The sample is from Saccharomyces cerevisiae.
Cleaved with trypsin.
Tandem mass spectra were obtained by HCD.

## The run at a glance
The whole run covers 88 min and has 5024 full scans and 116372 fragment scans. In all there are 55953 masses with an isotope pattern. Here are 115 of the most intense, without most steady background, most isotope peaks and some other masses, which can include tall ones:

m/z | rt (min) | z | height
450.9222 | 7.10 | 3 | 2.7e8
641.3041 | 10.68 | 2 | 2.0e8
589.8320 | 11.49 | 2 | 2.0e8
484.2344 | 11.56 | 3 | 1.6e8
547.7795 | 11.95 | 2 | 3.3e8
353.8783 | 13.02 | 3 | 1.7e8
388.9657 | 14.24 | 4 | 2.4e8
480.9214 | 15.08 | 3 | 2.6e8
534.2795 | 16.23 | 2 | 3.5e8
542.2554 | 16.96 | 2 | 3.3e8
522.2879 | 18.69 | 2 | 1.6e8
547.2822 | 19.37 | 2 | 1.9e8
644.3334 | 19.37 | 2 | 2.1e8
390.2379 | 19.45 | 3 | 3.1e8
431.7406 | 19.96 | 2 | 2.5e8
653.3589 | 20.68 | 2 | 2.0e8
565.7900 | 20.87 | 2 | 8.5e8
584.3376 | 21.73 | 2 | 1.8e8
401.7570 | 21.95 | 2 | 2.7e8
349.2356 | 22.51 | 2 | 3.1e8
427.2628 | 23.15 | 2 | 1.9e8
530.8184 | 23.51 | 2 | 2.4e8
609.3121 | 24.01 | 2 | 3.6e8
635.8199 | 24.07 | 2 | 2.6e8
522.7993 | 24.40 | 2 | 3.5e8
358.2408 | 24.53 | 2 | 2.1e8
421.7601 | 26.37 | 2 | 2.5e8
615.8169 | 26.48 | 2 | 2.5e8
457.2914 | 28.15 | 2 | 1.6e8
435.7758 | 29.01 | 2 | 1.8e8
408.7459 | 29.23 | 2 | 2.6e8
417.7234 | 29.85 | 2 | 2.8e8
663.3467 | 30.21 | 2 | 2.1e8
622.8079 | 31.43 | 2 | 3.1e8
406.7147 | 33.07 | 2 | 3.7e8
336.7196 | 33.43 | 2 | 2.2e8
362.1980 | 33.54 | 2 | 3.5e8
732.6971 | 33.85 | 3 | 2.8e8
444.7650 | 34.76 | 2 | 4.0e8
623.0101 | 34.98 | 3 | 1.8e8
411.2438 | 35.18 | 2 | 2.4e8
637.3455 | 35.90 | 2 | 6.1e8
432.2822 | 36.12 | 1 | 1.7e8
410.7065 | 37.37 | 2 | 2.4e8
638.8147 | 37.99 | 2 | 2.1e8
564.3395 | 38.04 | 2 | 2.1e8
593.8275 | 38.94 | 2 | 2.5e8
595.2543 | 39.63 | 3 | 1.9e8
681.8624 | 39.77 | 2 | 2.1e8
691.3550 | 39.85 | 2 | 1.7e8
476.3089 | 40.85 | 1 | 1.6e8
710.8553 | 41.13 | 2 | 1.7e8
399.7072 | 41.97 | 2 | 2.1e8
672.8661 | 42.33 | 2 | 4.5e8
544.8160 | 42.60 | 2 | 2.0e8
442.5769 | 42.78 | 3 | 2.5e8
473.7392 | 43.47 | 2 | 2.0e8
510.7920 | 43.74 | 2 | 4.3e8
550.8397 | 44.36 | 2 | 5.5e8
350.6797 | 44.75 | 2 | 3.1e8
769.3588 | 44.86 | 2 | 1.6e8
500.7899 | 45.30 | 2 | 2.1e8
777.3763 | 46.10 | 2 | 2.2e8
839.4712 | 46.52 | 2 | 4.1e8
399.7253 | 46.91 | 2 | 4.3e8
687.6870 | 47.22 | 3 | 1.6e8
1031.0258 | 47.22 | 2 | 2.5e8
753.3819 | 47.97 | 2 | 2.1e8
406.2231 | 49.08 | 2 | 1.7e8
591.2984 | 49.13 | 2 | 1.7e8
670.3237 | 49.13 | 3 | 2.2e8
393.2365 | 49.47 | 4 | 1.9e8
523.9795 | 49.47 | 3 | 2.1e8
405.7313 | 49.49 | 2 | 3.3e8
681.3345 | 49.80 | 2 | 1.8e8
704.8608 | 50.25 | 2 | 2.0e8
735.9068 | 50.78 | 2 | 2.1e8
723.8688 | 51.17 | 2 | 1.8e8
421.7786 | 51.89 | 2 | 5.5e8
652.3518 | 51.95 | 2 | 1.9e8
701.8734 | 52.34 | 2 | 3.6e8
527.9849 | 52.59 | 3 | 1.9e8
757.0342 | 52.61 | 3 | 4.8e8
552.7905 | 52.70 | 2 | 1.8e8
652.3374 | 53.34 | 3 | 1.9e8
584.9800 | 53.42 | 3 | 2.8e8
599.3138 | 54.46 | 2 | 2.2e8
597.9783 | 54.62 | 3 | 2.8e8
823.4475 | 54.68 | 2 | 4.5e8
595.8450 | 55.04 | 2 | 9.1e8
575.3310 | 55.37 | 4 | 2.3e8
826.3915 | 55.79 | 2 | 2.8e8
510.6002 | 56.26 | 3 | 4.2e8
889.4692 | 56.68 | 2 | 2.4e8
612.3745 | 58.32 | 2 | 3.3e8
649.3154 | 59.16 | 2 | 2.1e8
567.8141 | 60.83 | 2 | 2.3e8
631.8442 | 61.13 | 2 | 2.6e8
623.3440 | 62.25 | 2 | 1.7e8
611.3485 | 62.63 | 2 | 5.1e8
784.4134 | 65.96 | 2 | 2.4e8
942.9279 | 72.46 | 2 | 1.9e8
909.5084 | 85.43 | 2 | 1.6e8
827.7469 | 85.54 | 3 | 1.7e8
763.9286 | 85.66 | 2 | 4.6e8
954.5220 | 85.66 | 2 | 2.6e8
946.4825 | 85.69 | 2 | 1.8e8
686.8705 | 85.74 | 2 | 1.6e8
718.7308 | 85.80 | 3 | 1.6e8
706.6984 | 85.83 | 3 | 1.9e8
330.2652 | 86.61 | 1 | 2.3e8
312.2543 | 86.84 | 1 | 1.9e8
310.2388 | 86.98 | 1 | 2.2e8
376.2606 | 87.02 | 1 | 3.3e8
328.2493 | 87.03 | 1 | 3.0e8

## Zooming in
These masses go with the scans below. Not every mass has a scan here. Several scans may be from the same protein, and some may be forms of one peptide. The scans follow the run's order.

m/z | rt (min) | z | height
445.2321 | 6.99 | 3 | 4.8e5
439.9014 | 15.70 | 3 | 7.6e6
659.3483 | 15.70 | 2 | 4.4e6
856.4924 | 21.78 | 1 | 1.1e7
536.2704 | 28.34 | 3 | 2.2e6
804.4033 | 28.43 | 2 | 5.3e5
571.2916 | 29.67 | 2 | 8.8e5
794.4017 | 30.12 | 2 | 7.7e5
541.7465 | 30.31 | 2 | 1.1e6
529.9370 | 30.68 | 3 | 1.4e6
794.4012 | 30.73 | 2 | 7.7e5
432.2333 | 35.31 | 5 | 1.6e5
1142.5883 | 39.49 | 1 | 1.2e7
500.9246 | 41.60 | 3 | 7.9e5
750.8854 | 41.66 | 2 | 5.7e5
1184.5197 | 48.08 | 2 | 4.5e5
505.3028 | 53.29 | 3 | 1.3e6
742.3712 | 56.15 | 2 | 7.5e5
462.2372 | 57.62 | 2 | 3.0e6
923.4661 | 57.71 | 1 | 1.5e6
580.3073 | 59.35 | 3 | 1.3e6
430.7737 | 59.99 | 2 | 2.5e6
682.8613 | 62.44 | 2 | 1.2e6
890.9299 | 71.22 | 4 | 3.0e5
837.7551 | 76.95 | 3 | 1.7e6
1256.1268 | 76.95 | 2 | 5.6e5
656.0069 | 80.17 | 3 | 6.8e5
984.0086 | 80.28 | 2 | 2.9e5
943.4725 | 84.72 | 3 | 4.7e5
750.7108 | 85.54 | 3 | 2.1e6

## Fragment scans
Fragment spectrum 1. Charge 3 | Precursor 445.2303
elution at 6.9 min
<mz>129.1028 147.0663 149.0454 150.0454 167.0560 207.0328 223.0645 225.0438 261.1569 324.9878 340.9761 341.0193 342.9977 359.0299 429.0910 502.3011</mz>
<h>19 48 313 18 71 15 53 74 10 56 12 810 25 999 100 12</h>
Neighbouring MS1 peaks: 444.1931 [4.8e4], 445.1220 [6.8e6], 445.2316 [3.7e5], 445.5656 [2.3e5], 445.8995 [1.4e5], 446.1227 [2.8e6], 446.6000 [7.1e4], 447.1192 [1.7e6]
Fragment annotation:
ion	m/z
y2	261.1569
y4	502.3011
y1-H2O	129.1028
Possible peptides:
1) KELM(ox)NAELQNK, weak

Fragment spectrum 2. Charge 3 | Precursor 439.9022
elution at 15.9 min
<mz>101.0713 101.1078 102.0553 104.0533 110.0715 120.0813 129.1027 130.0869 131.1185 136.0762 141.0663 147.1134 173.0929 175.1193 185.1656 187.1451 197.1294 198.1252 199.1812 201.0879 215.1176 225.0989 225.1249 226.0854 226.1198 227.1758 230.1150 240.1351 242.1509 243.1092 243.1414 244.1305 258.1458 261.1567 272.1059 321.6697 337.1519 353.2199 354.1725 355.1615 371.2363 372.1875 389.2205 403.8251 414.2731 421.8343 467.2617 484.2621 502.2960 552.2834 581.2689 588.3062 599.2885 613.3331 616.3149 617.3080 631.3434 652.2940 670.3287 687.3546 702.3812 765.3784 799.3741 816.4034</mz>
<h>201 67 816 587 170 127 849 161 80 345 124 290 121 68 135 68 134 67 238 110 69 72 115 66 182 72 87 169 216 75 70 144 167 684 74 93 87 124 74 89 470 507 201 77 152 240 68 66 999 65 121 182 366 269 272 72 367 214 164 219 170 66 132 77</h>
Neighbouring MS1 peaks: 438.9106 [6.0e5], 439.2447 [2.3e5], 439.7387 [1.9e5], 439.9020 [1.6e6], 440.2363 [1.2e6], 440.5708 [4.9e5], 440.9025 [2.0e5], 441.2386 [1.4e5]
Fragment annotation:
ion	m/z
y1	147.1134
y2	261.1567
y3	389.2205
y4	502.2960
y5	631.3434
y6	702.3812
b2	258.1458
b5	616.3149
b6	687.3546
b7	816.4034
y1-H2O	129.1027
y1-NH3	130.0869
y2-NH3	244.1305
y3-NH3	372.1875
y4-NH3²⁺	243.1414
y5-H2O	613.3331
b2-H2O	240.1351
b3-H2O	353.2199
b4-H2O	484.2621
b5-NH3	599.2885
b6-NH3	670.3287
b7-NH3	799.3741
a1	101.1078
AE-CO internal	173.0929
AE internal	201.0879
LQ internal	242.1509
QN internal	243.1092
immonium Q	101.0713
immonium E	102.0553
immonium M	104.0533
Possible peptides:
1) KELMNAELQNK, very strong

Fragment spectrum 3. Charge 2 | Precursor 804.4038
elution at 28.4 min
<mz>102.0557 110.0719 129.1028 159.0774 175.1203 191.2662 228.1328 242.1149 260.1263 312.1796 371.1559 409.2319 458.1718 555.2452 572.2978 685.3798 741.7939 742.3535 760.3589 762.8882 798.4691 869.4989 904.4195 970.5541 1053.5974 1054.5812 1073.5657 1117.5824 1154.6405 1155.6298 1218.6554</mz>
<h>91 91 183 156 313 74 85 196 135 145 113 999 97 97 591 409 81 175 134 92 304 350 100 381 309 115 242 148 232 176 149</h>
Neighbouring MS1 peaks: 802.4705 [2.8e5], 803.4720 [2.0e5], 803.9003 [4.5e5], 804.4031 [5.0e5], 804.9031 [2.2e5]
Fragment annotation:
ion	m/z
y1	175.1203
y2	312.1796
y3	409.2319
y4	572.2978
y5	685.3798
y6	798.4691
y7	869.4989
y8	970.5541
y9	1117.5824
y10	1218.6554
b2	159.0774
b3	260.1263
y9-CH4SO	1053.5974
y10-CH4SO	1154.6405
b3-H2O	242.1149
b4-H2O	371.1559
b9-H2O	904.4195
immonium E	102.0557
immonium H	110.0719
Possible peptides:
1) TGTETM(ox)TALLYPHR selected as M+1, very strong

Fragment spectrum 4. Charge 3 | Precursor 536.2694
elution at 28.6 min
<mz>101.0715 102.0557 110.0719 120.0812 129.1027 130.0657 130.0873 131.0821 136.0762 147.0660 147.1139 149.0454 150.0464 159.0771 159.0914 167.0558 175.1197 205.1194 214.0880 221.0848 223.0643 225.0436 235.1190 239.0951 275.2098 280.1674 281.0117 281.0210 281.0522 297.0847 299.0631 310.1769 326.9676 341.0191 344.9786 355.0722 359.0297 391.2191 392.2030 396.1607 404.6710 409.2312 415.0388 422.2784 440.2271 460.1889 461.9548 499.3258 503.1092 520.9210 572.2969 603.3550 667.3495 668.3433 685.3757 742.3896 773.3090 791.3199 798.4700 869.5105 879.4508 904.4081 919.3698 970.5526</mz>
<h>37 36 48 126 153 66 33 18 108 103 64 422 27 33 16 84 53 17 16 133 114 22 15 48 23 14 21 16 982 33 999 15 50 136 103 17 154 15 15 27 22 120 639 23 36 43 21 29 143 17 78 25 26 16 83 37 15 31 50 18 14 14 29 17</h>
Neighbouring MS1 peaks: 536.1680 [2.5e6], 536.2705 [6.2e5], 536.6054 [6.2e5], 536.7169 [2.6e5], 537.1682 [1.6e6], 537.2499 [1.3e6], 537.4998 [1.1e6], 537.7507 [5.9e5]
Fragment annotation:
ion	m/z
y1	175.1197
y3	409.2312
y3²⁺	205.1194
y4	572.2969
y5	685.3757
y6	798.4700
y7	869.5105
y8	970.5526
b2	159.0771
y3-NH3	392.2030
y6-NH3²⁺	391.2191
b8-H2O	791.3199
b9-H2O	904.4081
a2	131.0821
immonium E	102.0557
immonium H	110.0719
immonium Y	136.0762
Possible peptides:
1) TGTETM(ox)TALLYPHR, strong

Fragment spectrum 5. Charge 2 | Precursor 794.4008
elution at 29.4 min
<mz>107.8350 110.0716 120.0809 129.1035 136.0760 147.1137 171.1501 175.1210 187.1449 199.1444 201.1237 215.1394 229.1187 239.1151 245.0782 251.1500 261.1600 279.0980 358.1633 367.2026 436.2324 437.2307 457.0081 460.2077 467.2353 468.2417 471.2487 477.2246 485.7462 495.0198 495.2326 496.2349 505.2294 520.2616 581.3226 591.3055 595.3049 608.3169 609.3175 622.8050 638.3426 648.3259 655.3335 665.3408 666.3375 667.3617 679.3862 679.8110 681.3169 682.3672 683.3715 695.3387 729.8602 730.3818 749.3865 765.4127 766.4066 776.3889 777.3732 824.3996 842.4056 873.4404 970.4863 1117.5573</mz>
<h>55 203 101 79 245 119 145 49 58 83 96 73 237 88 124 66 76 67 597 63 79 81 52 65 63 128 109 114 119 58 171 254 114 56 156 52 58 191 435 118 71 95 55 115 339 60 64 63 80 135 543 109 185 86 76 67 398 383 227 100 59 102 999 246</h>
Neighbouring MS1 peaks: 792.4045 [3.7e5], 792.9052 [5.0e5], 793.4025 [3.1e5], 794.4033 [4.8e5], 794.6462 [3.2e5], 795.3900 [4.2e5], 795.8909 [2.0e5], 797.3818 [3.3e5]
Fragment annotation:
ion	m/z
y1	147.1137
y6	776.3889
y7	873.4404
y8	970.4863
y8²⁺	485.7462
y9	1117.5573
b2	229.1187
b3	358.1633
b4	471.2487
y1-H2O	129.1035
y8-NH3²⁺	477.2246
b11-NH3²⁺	648.3259
a2	201.1237
DELF internal	505.2294
PPNEEK internal	695.3387
immonium F	120.0809
Possible peptides:
1) IDELFPPNEEKEK, very strong

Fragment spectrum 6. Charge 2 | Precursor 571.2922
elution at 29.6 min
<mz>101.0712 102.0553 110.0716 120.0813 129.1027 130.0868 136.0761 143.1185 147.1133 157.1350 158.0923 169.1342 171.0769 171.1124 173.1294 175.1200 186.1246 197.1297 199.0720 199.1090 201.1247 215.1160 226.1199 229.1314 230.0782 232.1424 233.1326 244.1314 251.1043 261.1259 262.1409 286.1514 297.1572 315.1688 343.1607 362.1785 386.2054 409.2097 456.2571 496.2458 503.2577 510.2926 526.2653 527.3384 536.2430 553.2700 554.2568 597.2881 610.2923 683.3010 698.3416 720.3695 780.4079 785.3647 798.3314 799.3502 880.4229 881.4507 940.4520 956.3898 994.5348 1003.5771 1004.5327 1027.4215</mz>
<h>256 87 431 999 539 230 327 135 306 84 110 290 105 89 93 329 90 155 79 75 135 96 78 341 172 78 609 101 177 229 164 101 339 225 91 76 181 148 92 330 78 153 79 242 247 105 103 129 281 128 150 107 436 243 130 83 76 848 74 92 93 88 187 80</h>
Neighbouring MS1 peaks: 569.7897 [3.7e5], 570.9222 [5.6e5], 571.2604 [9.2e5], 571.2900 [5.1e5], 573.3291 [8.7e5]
Fragment annotation:
ion	m/z
y1	175.1200
y2	232.1424
y4	496.2458
y5	610.2923
y7	780.4079
y8	881.4507
y9	994.5348
b2	261.1259
b3	362.1785
y1-NH3	158.0923
y2-NH3	215.1160
b2-CH4SO	197.1297
a2	233.1326
TGLN internal	386.2054
immonium Y	136.0761
Possible peptides:
1) M(ox)LTGLNYTGR, very strong
Probable second peptide in the scan: KDYEFDQSTTSFDK (3+), giving y1 147.1133, b2 244.1314, y2 262.1409, y3 409.2097, y5 597.2881, b5 683.3010, y6 698.3416, b6 798.3314

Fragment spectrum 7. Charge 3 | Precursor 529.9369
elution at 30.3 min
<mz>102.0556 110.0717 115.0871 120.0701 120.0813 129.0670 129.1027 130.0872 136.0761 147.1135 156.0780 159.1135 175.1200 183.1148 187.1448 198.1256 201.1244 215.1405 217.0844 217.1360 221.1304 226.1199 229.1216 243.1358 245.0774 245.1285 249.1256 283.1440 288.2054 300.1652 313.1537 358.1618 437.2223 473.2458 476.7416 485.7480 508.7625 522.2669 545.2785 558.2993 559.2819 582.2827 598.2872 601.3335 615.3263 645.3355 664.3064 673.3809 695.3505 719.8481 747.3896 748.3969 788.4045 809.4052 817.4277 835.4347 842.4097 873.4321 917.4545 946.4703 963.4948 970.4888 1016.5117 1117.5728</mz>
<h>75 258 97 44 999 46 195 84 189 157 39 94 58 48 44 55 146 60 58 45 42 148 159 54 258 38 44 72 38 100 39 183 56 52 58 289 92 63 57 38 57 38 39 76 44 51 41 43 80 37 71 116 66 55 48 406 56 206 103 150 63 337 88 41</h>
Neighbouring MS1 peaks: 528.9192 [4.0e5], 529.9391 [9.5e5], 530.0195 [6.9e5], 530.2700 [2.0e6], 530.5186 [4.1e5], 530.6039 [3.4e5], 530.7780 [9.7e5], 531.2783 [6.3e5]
Same neutral mass as scan 5, in a different charge state. The peaks in common include that scan's b2, b3, y1, y7, y8, y8²⁺ and y9.
Fragment annotation:
ion	m/z
y1	147.1135
y7	873.4321
y7²⁺	437.2223
y8	970.4888
y8²⁺	485.7480
y9	1117.5728
y9²⁺	559.2819
b2	229.1216
b3	358.1618
y1-H2O	129.1027
y1-NH3	130.0872
y8-H2O²⁺	476.7416
a2	201.1244
PNEEK internal	598.2872
immonium E	102.0556
immonium F	120.0813
Possible peptides:
1) IDELFPPNEEKEK, very strong

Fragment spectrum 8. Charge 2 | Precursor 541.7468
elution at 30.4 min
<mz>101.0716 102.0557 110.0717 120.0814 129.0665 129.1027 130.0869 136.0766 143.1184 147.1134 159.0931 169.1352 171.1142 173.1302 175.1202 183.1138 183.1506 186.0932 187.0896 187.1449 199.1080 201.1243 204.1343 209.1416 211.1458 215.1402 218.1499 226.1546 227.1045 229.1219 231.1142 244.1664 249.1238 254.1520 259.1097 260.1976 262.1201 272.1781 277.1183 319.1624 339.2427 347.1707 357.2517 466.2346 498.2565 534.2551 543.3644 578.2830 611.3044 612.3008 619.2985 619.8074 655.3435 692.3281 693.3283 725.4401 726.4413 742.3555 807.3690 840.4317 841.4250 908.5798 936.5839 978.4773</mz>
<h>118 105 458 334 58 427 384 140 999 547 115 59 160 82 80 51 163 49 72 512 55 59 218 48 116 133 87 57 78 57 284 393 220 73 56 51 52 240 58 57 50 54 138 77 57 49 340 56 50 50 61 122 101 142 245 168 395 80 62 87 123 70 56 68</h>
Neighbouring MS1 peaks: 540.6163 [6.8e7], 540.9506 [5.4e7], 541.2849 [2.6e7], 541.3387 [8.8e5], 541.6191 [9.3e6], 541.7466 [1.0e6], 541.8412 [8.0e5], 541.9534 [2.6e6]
Fragment annotation:
ion	m/z
y1	147.1134
y2	204.1343
y3	319.1624
y4	466.2346
y6	692.3281
b2	277.1183
y1-H2O	129.1027
y1-NH3	130.0869
b2-H2O	259.1097
a1	102.0557
a2	249.1238
immonium F	120.0814
Possible peptides:
1) EFNPEFDGK, strong

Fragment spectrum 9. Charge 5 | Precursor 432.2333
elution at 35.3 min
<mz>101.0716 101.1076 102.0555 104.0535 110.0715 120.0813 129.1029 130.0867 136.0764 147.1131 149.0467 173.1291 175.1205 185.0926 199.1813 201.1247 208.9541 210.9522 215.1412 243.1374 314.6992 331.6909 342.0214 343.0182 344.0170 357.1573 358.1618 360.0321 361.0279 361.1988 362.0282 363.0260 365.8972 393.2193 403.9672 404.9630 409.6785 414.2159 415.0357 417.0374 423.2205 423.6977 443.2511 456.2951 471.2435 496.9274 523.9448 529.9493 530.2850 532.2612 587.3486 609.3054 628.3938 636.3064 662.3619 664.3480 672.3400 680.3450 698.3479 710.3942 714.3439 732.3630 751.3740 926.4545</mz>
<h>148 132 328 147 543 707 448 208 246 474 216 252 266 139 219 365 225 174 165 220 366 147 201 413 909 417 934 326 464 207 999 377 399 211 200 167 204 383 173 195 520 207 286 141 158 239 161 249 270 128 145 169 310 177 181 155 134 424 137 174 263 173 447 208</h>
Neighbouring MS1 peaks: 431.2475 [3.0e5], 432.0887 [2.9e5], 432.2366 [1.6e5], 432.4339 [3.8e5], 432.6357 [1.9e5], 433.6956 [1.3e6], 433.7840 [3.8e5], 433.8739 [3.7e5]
Fragment annotation:
ion	m/z
y1	147.1131
y5	662.3619
y5²⁺	331.6909
y12³⁺	496.9274
y13³⁺	529.9493
b2	243.1374
b3	358.1618
b4	471.2435
y1-H2O	129.1029
y1-NH3	130.0867
y4-NH3	532.2612
a2	215.1412
a4	443.2511
immonium Q	101.0716
immonium K	101.1076
immonium E	102.0555
immonium H	110.0715
y13³⁺ 13C	530.2850
Possible peptides:
1) LEDIVVERIPDSELQHHK, strong

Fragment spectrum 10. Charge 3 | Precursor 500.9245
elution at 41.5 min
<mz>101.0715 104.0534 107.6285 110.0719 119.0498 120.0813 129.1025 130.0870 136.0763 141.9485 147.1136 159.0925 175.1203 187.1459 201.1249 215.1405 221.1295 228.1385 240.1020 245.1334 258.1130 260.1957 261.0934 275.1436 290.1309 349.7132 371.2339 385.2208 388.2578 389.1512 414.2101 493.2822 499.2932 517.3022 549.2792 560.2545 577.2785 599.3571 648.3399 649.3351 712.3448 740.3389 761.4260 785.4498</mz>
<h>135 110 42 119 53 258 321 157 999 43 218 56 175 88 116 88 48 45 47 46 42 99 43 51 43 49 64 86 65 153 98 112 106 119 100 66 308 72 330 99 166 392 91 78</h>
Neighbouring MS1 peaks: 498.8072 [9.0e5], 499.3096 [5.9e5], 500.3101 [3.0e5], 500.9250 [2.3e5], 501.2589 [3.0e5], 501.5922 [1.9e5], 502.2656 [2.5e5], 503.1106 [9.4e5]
Fragment annotation:
ion	m/z
y1	147.1136
y2	260.1957
y3	388.2578
y4	517.3022
y5	648.3399
y6	761.4260
b3	414.2101
b4	577.2785
b5	740.3389
y1-H2O	129.1025
y1-NH3	130.0870
y3-NH3	371.2339
y4-H2O	499.2932
b4-NH3	560.2545
a1	101.0715
a4	549.2792
a5	712.3448
LM internal	245.1334
ME internal	261.0934
MEQ internal	389.1512
immonium M	104.0534
immonium Y	136.0763
Possible peptides:
1) QREYYLMEQLK, very strong

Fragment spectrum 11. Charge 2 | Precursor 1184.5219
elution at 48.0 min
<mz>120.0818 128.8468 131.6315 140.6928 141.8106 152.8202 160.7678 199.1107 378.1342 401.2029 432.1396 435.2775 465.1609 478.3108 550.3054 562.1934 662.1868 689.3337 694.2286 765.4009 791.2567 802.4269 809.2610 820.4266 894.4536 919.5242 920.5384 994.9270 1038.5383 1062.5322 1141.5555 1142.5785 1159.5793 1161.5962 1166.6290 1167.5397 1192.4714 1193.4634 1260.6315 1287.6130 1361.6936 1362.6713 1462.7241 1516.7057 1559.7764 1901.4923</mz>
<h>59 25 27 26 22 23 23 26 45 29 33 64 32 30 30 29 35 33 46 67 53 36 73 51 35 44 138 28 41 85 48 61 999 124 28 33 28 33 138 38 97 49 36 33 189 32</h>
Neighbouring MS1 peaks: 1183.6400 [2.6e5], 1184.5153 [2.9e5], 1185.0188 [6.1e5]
Fragment annotation:
ion	m/z
y3	435.2775
y4	550.3054
y6	765.4009
y7	894.4536
y9	1062.5322
y10	1159.5793
y11	1260.6315
y12	1361.6936
y13	1462.7241
y14	1559.7764
b3	378.1342
b4	465.1609
b6	694.2286
b7	809.2610
y10-H2O	1141.5555
y10-NH3	1142.5785
b5-NH3	562.1934
b7-H2O	791.2567
PT internal	199.1107
PTTT internal	401.2029
DDSN internal	432.1396
immonium F	120.0818
Possible peptides:
1) FDDSNDDPTTTPPAESQDIFR, very strong

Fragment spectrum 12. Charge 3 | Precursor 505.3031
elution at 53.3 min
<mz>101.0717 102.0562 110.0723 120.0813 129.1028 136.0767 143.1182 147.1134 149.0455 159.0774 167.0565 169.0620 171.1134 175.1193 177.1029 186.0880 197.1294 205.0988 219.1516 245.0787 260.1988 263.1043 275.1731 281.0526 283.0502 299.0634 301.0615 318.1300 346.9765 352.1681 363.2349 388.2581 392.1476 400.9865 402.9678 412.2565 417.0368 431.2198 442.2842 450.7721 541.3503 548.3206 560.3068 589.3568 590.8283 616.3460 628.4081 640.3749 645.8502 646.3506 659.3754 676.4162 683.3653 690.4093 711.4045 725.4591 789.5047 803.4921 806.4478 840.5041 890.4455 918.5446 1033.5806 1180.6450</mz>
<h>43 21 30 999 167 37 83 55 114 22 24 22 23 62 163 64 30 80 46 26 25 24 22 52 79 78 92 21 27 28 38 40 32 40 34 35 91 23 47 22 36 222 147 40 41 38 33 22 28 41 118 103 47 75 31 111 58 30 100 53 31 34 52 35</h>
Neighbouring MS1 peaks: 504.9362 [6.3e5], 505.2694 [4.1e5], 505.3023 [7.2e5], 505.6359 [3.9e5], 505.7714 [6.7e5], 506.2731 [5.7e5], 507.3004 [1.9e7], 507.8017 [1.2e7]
Fragment annotation:
ion	m/z
y1	147.1134
y2	260.1988
y5	589.3568
y6	690.4093
y7	803.4921
b4	412.2565
b6	640.3749
b7	711.4045
y1-H2O	129.1028
immonium E	102.0562
Possible peptides:
1) KSPVIN(deam)ALTSEILK, strong

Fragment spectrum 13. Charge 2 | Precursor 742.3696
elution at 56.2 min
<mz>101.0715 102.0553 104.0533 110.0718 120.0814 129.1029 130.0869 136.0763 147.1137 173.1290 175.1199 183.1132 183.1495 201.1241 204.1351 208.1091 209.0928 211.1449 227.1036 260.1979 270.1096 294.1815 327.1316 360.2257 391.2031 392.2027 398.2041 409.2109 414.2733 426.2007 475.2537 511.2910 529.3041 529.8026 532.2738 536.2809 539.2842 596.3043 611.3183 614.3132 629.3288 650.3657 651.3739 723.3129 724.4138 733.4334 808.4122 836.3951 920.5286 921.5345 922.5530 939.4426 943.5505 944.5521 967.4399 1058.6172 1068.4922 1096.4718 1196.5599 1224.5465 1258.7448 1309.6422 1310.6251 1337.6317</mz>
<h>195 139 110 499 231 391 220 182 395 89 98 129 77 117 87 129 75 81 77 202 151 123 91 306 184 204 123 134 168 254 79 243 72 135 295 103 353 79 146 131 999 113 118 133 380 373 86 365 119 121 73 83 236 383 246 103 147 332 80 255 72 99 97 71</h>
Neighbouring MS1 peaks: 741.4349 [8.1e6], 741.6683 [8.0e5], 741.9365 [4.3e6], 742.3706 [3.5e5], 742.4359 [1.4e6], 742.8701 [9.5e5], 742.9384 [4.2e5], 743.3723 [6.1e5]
Against scan 10, the neutral mass is about 17.03 Da lighter. Shared peaks include scan 10's y1 and y2. Moved by the same mass: that scan's b5 to 723.3129.
Fragment annotation:
ion	m/z
y1	147.1137
y2	260.1979
b5	723.3129
b6	836.3951
b7	967.4399
b8	1096.4718
b9	1224.5465
b10	1337.6317
y1-H2O	129.1029
y1-NH3	130.0869
a7	939.4426
a8	1068.4922
immonium Q	101.0715
immonium E	102.0553
immonium M	104.0533
immonium Y	136.0763
Possible peptides:
1) (pyro)-QREYYLMEQLK, very strong

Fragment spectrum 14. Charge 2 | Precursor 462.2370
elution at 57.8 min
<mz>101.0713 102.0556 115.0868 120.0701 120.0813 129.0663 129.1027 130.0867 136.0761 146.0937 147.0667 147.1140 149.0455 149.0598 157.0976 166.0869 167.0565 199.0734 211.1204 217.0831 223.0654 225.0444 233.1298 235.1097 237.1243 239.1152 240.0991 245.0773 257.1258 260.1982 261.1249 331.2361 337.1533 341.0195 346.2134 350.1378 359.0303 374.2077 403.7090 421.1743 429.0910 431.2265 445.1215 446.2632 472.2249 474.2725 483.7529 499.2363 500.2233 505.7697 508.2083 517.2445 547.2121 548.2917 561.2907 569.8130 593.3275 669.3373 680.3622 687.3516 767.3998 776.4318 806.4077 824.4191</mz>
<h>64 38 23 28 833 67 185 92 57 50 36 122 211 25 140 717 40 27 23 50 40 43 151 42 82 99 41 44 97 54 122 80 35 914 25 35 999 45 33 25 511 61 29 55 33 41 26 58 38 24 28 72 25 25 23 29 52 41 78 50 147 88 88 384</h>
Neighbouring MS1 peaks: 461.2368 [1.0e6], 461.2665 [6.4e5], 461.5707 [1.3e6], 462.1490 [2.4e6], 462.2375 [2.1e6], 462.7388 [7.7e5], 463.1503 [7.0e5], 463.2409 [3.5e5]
Fragment annotation:
ion	m/z
y1	166.0869
y2	237.1243
b2	257.1258
b4	517.2445
b6	687.3516
b2-H2O	239.1152
b2-NH3	240.0991
b3-NH3	337.1533
b4-H2O	499.2363
b6-H2O	669.3373
a1	101.0713
PYI internal	374.2077
immonium F	120.0813
immonium Y	136.0761
Possible peptides:
1) QQPYIGAF, strong

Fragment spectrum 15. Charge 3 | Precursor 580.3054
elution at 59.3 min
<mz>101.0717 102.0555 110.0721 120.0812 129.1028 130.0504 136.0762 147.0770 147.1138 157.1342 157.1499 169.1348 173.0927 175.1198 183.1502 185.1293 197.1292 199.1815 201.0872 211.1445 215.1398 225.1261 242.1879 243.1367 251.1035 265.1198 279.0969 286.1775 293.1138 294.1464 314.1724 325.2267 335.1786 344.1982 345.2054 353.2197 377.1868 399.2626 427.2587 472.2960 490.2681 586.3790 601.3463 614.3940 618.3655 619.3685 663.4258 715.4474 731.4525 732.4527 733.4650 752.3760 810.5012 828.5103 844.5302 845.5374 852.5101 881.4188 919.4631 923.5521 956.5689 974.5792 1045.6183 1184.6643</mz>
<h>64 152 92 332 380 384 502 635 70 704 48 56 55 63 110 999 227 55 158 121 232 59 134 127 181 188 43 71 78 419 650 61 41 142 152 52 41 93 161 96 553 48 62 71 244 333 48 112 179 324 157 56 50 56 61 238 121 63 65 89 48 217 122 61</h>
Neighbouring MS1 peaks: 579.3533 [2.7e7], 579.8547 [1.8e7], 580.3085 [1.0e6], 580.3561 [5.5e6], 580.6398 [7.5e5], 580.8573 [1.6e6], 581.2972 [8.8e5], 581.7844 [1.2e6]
Fragment annotation:
ion	m/z
y1	175.1198
y5	614.3940
y6	715.4474
y7	852.5101
y8	923.5521
y10	1184.6643
b2	293.1138
a2	265.1198
immonium E	102.0555
immonium H	110.0721
immonium F	120.0812
immonium Y	136.0762
Possible peptides:
1) YEYVNFAHTVNLLR, strong

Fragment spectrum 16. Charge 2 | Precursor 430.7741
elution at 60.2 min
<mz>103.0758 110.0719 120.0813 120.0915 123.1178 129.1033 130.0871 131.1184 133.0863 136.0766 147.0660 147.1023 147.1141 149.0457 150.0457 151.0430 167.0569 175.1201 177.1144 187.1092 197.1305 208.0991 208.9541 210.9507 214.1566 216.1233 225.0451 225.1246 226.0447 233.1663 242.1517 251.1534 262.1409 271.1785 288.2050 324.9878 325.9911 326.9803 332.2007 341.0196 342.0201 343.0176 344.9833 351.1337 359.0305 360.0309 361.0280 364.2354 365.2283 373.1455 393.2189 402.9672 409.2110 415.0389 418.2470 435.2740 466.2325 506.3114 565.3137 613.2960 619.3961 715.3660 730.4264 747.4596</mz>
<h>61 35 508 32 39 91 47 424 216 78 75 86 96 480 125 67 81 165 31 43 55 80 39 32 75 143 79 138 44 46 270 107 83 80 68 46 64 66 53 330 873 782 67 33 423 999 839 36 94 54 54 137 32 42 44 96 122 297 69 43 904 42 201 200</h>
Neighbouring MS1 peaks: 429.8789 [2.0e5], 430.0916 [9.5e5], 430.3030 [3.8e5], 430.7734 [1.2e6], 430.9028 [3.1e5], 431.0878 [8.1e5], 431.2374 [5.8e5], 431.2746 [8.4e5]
Fragment annotation:
ion	m/z
y1	175.1201
y2	288.2050
y3	435.2740
y4	506.3114
y5	619.3961
y6	747.4596
b2	242.1517
y2-NH3	271.1785
y3-NH3	418.2470
y6-NH3	730.4264
b2-NH3	225.1246
a2	214.1566
LAF internal	332.2007
immonium F	120.0813
Possible peptides:
1) LQLAFLR, very strong
Probable second peptide in the scan: IHLSNLFGFDK (3+), giving y1 147.1141, b2 251.1534, y2 262.1409, b3 364.2354, y3 409.2110, y4 466.2325, b5 565.3137

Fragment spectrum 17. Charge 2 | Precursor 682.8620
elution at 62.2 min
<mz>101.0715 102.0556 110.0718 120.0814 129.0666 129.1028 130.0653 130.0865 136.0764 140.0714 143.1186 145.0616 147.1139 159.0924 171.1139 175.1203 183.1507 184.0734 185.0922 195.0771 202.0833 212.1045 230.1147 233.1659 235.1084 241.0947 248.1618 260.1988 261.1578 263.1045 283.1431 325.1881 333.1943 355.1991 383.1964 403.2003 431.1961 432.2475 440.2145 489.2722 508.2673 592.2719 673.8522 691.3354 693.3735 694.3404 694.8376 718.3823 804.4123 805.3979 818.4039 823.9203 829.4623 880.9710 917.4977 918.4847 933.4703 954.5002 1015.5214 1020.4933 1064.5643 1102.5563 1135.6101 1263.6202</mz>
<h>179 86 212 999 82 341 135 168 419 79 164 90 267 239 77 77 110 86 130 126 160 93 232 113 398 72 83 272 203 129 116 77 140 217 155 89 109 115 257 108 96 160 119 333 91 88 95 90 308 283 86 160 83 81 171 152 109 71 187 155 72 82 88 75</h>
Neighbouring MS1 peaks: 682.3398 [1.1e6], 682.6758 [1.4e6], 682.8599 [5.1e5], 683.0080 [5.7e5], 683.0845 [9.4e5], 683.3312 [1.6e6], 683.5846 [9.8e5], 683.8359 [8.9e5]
Fragment annotation:
ion	m/z
y1	147.1139
y3	261.1578
y5	489.2722
y7	691.3354
y8	804.4123
y9	917.4977
y10	1064.5643
y11	1135.6101
b2	230.1147
y1-H2O	129.1028
y1-NH3	130.0865
b2-H2O	212.1045
b3-H2O	283.1431
b4-NH3	431.1961
a1	101.0715
prec-H2O²⁺	673.8522
immonium F	120.0814
Possible peptides:
1) QTAFLLSDLDGGK, very strong

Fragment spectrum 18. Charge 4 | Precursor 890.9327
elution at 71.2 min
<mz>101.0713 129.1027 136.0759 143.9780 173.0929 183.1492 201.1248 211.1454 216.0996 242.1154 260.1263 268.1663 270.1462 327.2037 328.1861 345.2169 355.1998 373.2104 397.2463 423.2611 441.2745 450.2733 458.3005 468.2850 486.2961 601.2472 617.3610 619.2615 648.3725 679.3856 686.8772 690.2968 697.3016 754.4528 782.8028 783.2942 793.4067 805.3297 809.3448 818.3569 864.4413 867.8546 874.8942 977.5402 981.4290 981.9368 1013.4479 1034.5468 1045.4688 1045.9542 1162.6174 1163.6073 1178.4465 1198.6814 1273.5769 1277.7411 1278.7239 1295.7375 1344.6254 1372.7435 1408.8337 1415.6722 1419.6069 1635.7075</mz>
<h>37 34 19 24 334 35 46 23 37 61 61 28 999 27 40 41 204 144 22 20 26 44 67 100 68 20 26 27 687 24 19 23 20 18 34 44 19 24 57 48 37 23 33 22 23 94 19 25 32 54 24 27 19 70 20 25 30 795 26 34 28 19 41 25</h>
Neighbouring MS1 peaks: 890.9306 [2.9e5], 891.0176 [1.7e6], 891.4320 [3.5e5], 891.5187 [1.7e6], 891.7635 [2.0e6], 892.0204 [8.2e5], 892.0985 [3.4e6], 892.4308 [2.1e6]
Fragment annotation: none
Possible peptides: none found

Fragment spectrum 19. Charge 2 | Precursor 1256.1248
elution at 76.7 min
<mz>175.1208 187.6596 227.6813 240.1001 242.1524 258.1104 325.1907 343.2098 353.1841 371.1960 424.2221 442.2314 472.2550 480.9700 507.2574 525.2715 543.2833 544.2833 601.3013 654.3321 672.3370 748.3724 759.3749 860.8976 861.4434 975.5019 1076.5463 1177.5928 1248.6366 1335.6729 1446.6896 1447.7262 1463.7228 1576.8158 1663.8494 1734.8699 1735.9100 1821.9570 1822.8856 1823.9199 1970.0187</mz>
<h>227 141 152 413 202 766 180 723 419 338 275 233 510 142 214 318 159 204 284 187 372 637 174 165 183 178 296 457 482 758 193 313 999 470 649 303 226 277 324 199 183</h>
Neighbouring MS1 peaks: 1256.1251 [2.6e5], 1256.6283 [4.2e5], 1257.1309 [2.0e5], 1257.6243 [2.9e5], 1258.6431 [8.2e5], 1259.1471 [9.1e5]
Fragment annotation:
ion	m/z
y1	175.1208
y3	343.2098
y4	472.2550
y5	601.3013
y6	748.3724
y7	861.4434
y8	975.5019
y9	1076.5463
y10	1177.5928
y11	1248.6366
y12	1335.6729
y13	1463.7228
y14	1576.8158
y15	1663.8494
y16	1734.8699
b2	258.1104
b3	371.1960
b4	442.2314
b5	543.2833
y13-NH3	1446.6896
b2-H2O	240.1001
b3-H2O	353.1841
b4-H2O	424.2221
b5-H2O	525.2715
b6-H2O	672.3370
b7-H2O	759.3749
QI internal	242.1524
Possible peptides:
1) EQIATFSASIQSATTNIFEEPAR, very strong

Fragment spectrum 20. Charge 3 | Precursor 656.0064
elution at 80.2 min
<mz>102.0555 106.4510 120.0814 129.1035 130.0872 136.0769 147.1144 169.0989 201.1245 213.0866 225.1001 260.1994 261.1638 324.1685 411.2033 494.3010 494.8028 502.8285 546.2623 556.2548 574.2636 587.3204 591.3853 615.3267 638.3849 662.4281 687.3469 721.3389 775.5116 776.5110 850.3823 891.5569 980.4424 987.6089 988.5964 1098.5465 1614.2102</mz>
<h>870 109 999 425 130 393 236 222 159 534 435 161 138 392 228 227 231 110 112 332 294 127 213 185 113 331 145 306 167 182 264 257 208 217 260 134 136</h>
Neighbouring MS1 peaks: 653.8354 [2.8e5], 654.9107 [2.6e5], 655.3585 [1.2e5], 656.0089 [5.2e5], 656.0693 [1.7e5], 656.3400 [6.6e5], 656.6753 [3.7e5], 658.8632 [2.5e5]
Fragment annotation:
ion	m/z
y1	147.1144
y2	260.1994
y5	591.3853
y6	662.4281
y7	775.5116
y9	987.6089
y9²⁺	494.3010
b2	225.1001
b3	324.1685
b4	411.2033
b5	574.2636
b6	721.3389
b7	850.3823
y1-H2O	129.1035
y1-NH3	130.0872
b5-H2O	556.2548
PD internal	213.0866
FI internal	261.1638
immonium E	102.0555
immonium F	120.0814
immonium Y	136.0769
y9²⁺ 13C	494.8028
Possible peptides:
1) SHVSYFEEPDIAAFILK, very strong

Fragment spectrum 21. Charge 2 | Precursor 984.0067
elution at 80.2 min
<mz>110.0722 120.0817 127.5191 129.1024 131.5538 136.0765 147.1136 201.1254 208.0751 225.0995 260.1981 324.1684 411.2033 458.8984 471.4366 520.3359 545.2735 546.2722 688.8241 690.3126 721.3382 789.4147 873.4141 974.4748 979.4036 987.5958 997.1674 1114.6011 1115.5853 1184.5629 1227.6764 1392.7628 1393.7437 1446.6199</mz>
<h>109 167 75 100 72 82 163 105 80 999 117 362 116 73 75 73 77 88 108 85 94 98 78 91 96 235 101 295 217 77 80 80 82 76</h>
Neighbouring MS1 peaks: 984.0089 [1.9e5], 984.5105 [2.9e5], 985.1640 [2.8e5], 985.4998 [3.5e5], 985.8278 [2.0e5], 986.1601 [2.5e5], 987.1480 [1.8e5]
Fragment annotation:
ion	m/z
y1	147.1136
y2	260.1981
y9	987.5958
y12	1392.7628
b2	225.0995
b3	324.1684
b4	411.2033
b6	721.3382
b8	979.4036
y1-H2O	129.1024
y11-H2O	1227.6764
immonium H	110.0722
immonium F	120.0817
immonium Y	136.0765
Possible peptides:
1) SHVSYFEEPDIAAFILK selected as M+1, very strong

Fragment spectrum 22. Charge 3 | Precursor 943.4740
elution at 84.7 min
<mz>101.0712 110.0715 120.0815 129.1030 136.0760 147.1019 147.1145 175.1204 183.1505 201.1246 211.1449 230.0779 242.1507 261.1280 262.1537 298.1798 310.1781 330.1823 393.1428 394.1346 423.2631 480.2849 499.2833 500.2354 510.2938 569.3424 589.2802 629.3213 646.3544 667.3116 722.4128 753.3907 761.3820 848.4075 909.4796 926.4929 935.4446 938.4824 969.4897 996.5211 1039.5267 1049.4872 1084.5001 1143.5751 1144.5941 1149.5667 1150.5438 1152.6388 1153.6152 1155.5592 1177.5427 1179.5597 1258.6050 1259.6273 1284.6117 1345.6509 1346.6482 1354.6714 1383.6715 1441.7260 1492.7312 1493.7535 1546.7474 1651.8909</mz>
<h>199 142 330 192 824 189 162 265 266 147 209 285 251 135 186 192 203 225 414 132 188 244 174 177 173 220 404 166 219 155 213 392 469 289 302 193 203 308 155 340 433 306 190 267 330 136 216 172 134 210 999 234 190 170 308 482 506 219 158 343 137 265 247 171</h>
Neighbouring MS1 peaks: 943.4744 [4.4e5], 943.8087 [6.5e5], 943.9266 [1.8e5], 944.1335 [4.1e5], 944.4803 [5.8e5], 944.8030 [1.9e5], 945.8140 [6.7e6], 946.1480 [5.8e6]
Fragment annotation:
ion	m/z
y1	147.1145
y2	310.1781
y3	423.2631
y4	480.2849
y6	722.4128
y8	938.4824
y9	1039.5267
y10	1152.6388
y12	1354.6714
y13	1441.7260
y22²⁺	1258.6050
b4	499.2833
b5	646.3544
b6	761.3820
b7	848.4075
b8	935.4446
b9	1049.4872
b10	1177.5427
b10²⁺	589.2802
y1-H2O	129.1030
b5-NH3	629.3213
PL-CO internal	183.1505
LS internal	201.1246
PL internal	211.1449
PLS internal	298.1798
PLSSD internal	500.2354
immonium Q	101.0712
immonium F	120.0815
immonium Y	136.0760
Possible peptides:
1) RGVWFDSSNQPLSSDLTSEIEGLYK, strong

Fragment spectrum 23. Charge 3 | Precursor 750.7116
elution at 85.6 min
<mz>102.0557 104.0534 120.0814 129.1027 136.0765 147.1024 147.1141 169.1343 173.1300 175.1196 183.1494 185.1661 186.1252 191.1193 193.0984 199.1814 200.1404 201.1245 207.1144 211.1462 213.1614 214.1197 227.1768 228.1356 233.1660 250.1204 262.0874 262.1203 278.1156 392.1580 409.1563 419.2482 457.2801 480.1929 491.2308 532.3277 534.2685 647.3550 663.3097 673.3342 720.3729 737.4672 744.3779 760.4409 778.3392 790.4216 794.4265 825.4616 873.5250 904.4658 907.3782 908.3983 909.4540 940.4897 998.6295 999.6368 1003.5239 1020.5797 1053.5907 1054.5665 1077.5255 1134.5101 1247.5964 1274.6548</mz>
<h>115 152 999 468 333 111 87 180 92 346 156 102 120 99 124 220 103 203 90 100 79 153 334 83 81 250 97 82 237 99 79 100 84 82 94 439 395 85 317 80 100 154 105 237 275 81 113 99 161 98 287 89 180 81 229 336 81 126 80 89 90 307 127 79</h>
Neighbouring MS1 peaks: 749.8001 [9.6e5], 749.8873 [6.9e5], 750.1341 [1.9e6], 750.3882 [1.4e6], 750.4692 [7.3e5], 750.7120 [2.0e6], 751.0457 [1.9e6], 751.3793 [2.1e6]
Fragment annotation:
ion	m/z
y1	175.1196
y4	534.2685
y5	663.3097
y6	778.3392
y7	907.3782
y9	1134.5101
y10	1247.5964
b2	278.1156
b3	392.1580
b4	491.2308
b9	1003.5239
b6-H2O	673.3342
a2	250.1204
immonium E	102.0557
immonium F	120.0814
immonium Y	136.0765
Possible peptides:
1) NYNVSLVNVLNLEDEPFDR, very strong

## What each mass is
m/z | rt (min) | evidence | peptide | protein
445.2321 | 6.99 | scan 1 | KELM(ox)NAELQNK (uncertain) | PIM1, if the peptide is right
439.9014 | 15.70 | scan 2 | KELMNAELQNK | PIM1
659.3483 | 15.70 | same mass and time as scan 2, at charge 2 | KELMNAELQNK | PIM1
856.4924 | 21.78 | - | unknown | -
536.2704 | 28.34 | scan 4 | TGTETM(ox)TALLYPHR | PIM1
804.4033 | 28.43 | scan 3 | TGTETM(ox)TALLYPHR selected as M+1 | PIM1
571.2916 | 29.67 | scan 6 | M(ox)LTGLNYTGR | YOR022C
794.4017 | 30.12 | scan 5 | IDELFPPNEEKEK | PIM1
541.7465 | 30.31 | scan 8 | EFNPEFDGK | YOR022C
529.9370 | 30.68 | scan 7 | IDELFPPNEEKEK | PIM1
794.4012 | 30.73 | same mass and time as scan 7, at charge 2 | IDELFPPNEEKEK | PIM1
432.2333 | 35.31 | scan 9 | LEDIVVERIPDSELQHHK | PIM1
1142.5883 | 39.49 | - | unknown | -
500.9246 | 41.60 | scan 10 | QREYYLMEQLK | PIM1
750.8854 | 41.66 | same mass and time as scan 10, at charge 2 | QREYYLMEQLK | PIM1
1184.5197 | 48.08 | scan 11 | FDDSNDDPTTTPPAESQDIFR | YOR022C
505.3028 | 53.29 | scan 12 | KSPVIN(deam)ALTSEILK | PIM1
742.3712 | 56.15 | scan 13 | (pyro)-QREYYLMEQLK | PIM1
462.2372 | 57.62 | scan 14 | QQPYIGAF | PIM1
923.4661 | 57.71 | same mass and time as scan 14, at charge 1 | QQPYIGAF | PIM1
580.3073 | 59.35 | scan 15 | YEYVNFAHTVNLLR | YOR022C
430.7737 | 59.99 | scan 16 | LQLAFLR | YOR022C
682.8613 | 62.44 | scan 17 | QTAFLLSDLDGGK | YOR022C
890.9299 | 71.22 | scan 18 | unknown | -
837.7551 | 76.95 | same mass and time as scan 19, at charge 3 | EQIATFSASIQSATTNIFEEPAR | PIM1
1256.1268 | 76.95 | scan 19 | EQIATFSASIQSATTNIFEEPAR | PIM1
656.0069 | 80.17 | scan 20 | SHVSYFEEPDIAAFILK | YOR022C
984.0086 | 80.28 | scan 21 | SHVSYFEEPDIAAFILK selected as M+1 | YOR022C
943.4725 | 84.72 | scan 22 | RGVWFDSSNQPLSSDLTSEIEGLYK | YOR022C
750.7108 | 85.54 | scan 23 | NYNVSLVNVLNLEDEPFDR | PIM1

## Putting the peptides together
- Scans 2, 3, 4, 5, 7, 9, 10, 12, 13, 14, 19 and 23: 9 peptides of Lon protease homolog, mitochondrial (PIM1, P36775). These scans cover residues 218-225, 263-276, 280-292, 326-343, 372-404, 418-440, 478-488 and 501-511 of its 1133 residues. Scan 1 may belong here too.
- Scans 6, 8, 11, 15, 16, 17, 20, 21 and 22: 8 peptides of Probable phospholipase YOR022C, mitochondrial (YOR022C, Q12204). These scans cover residues 108-132, 136-156, 194-213, 364-377, 486-494, 651-660 and 680-696 of its 715 residues.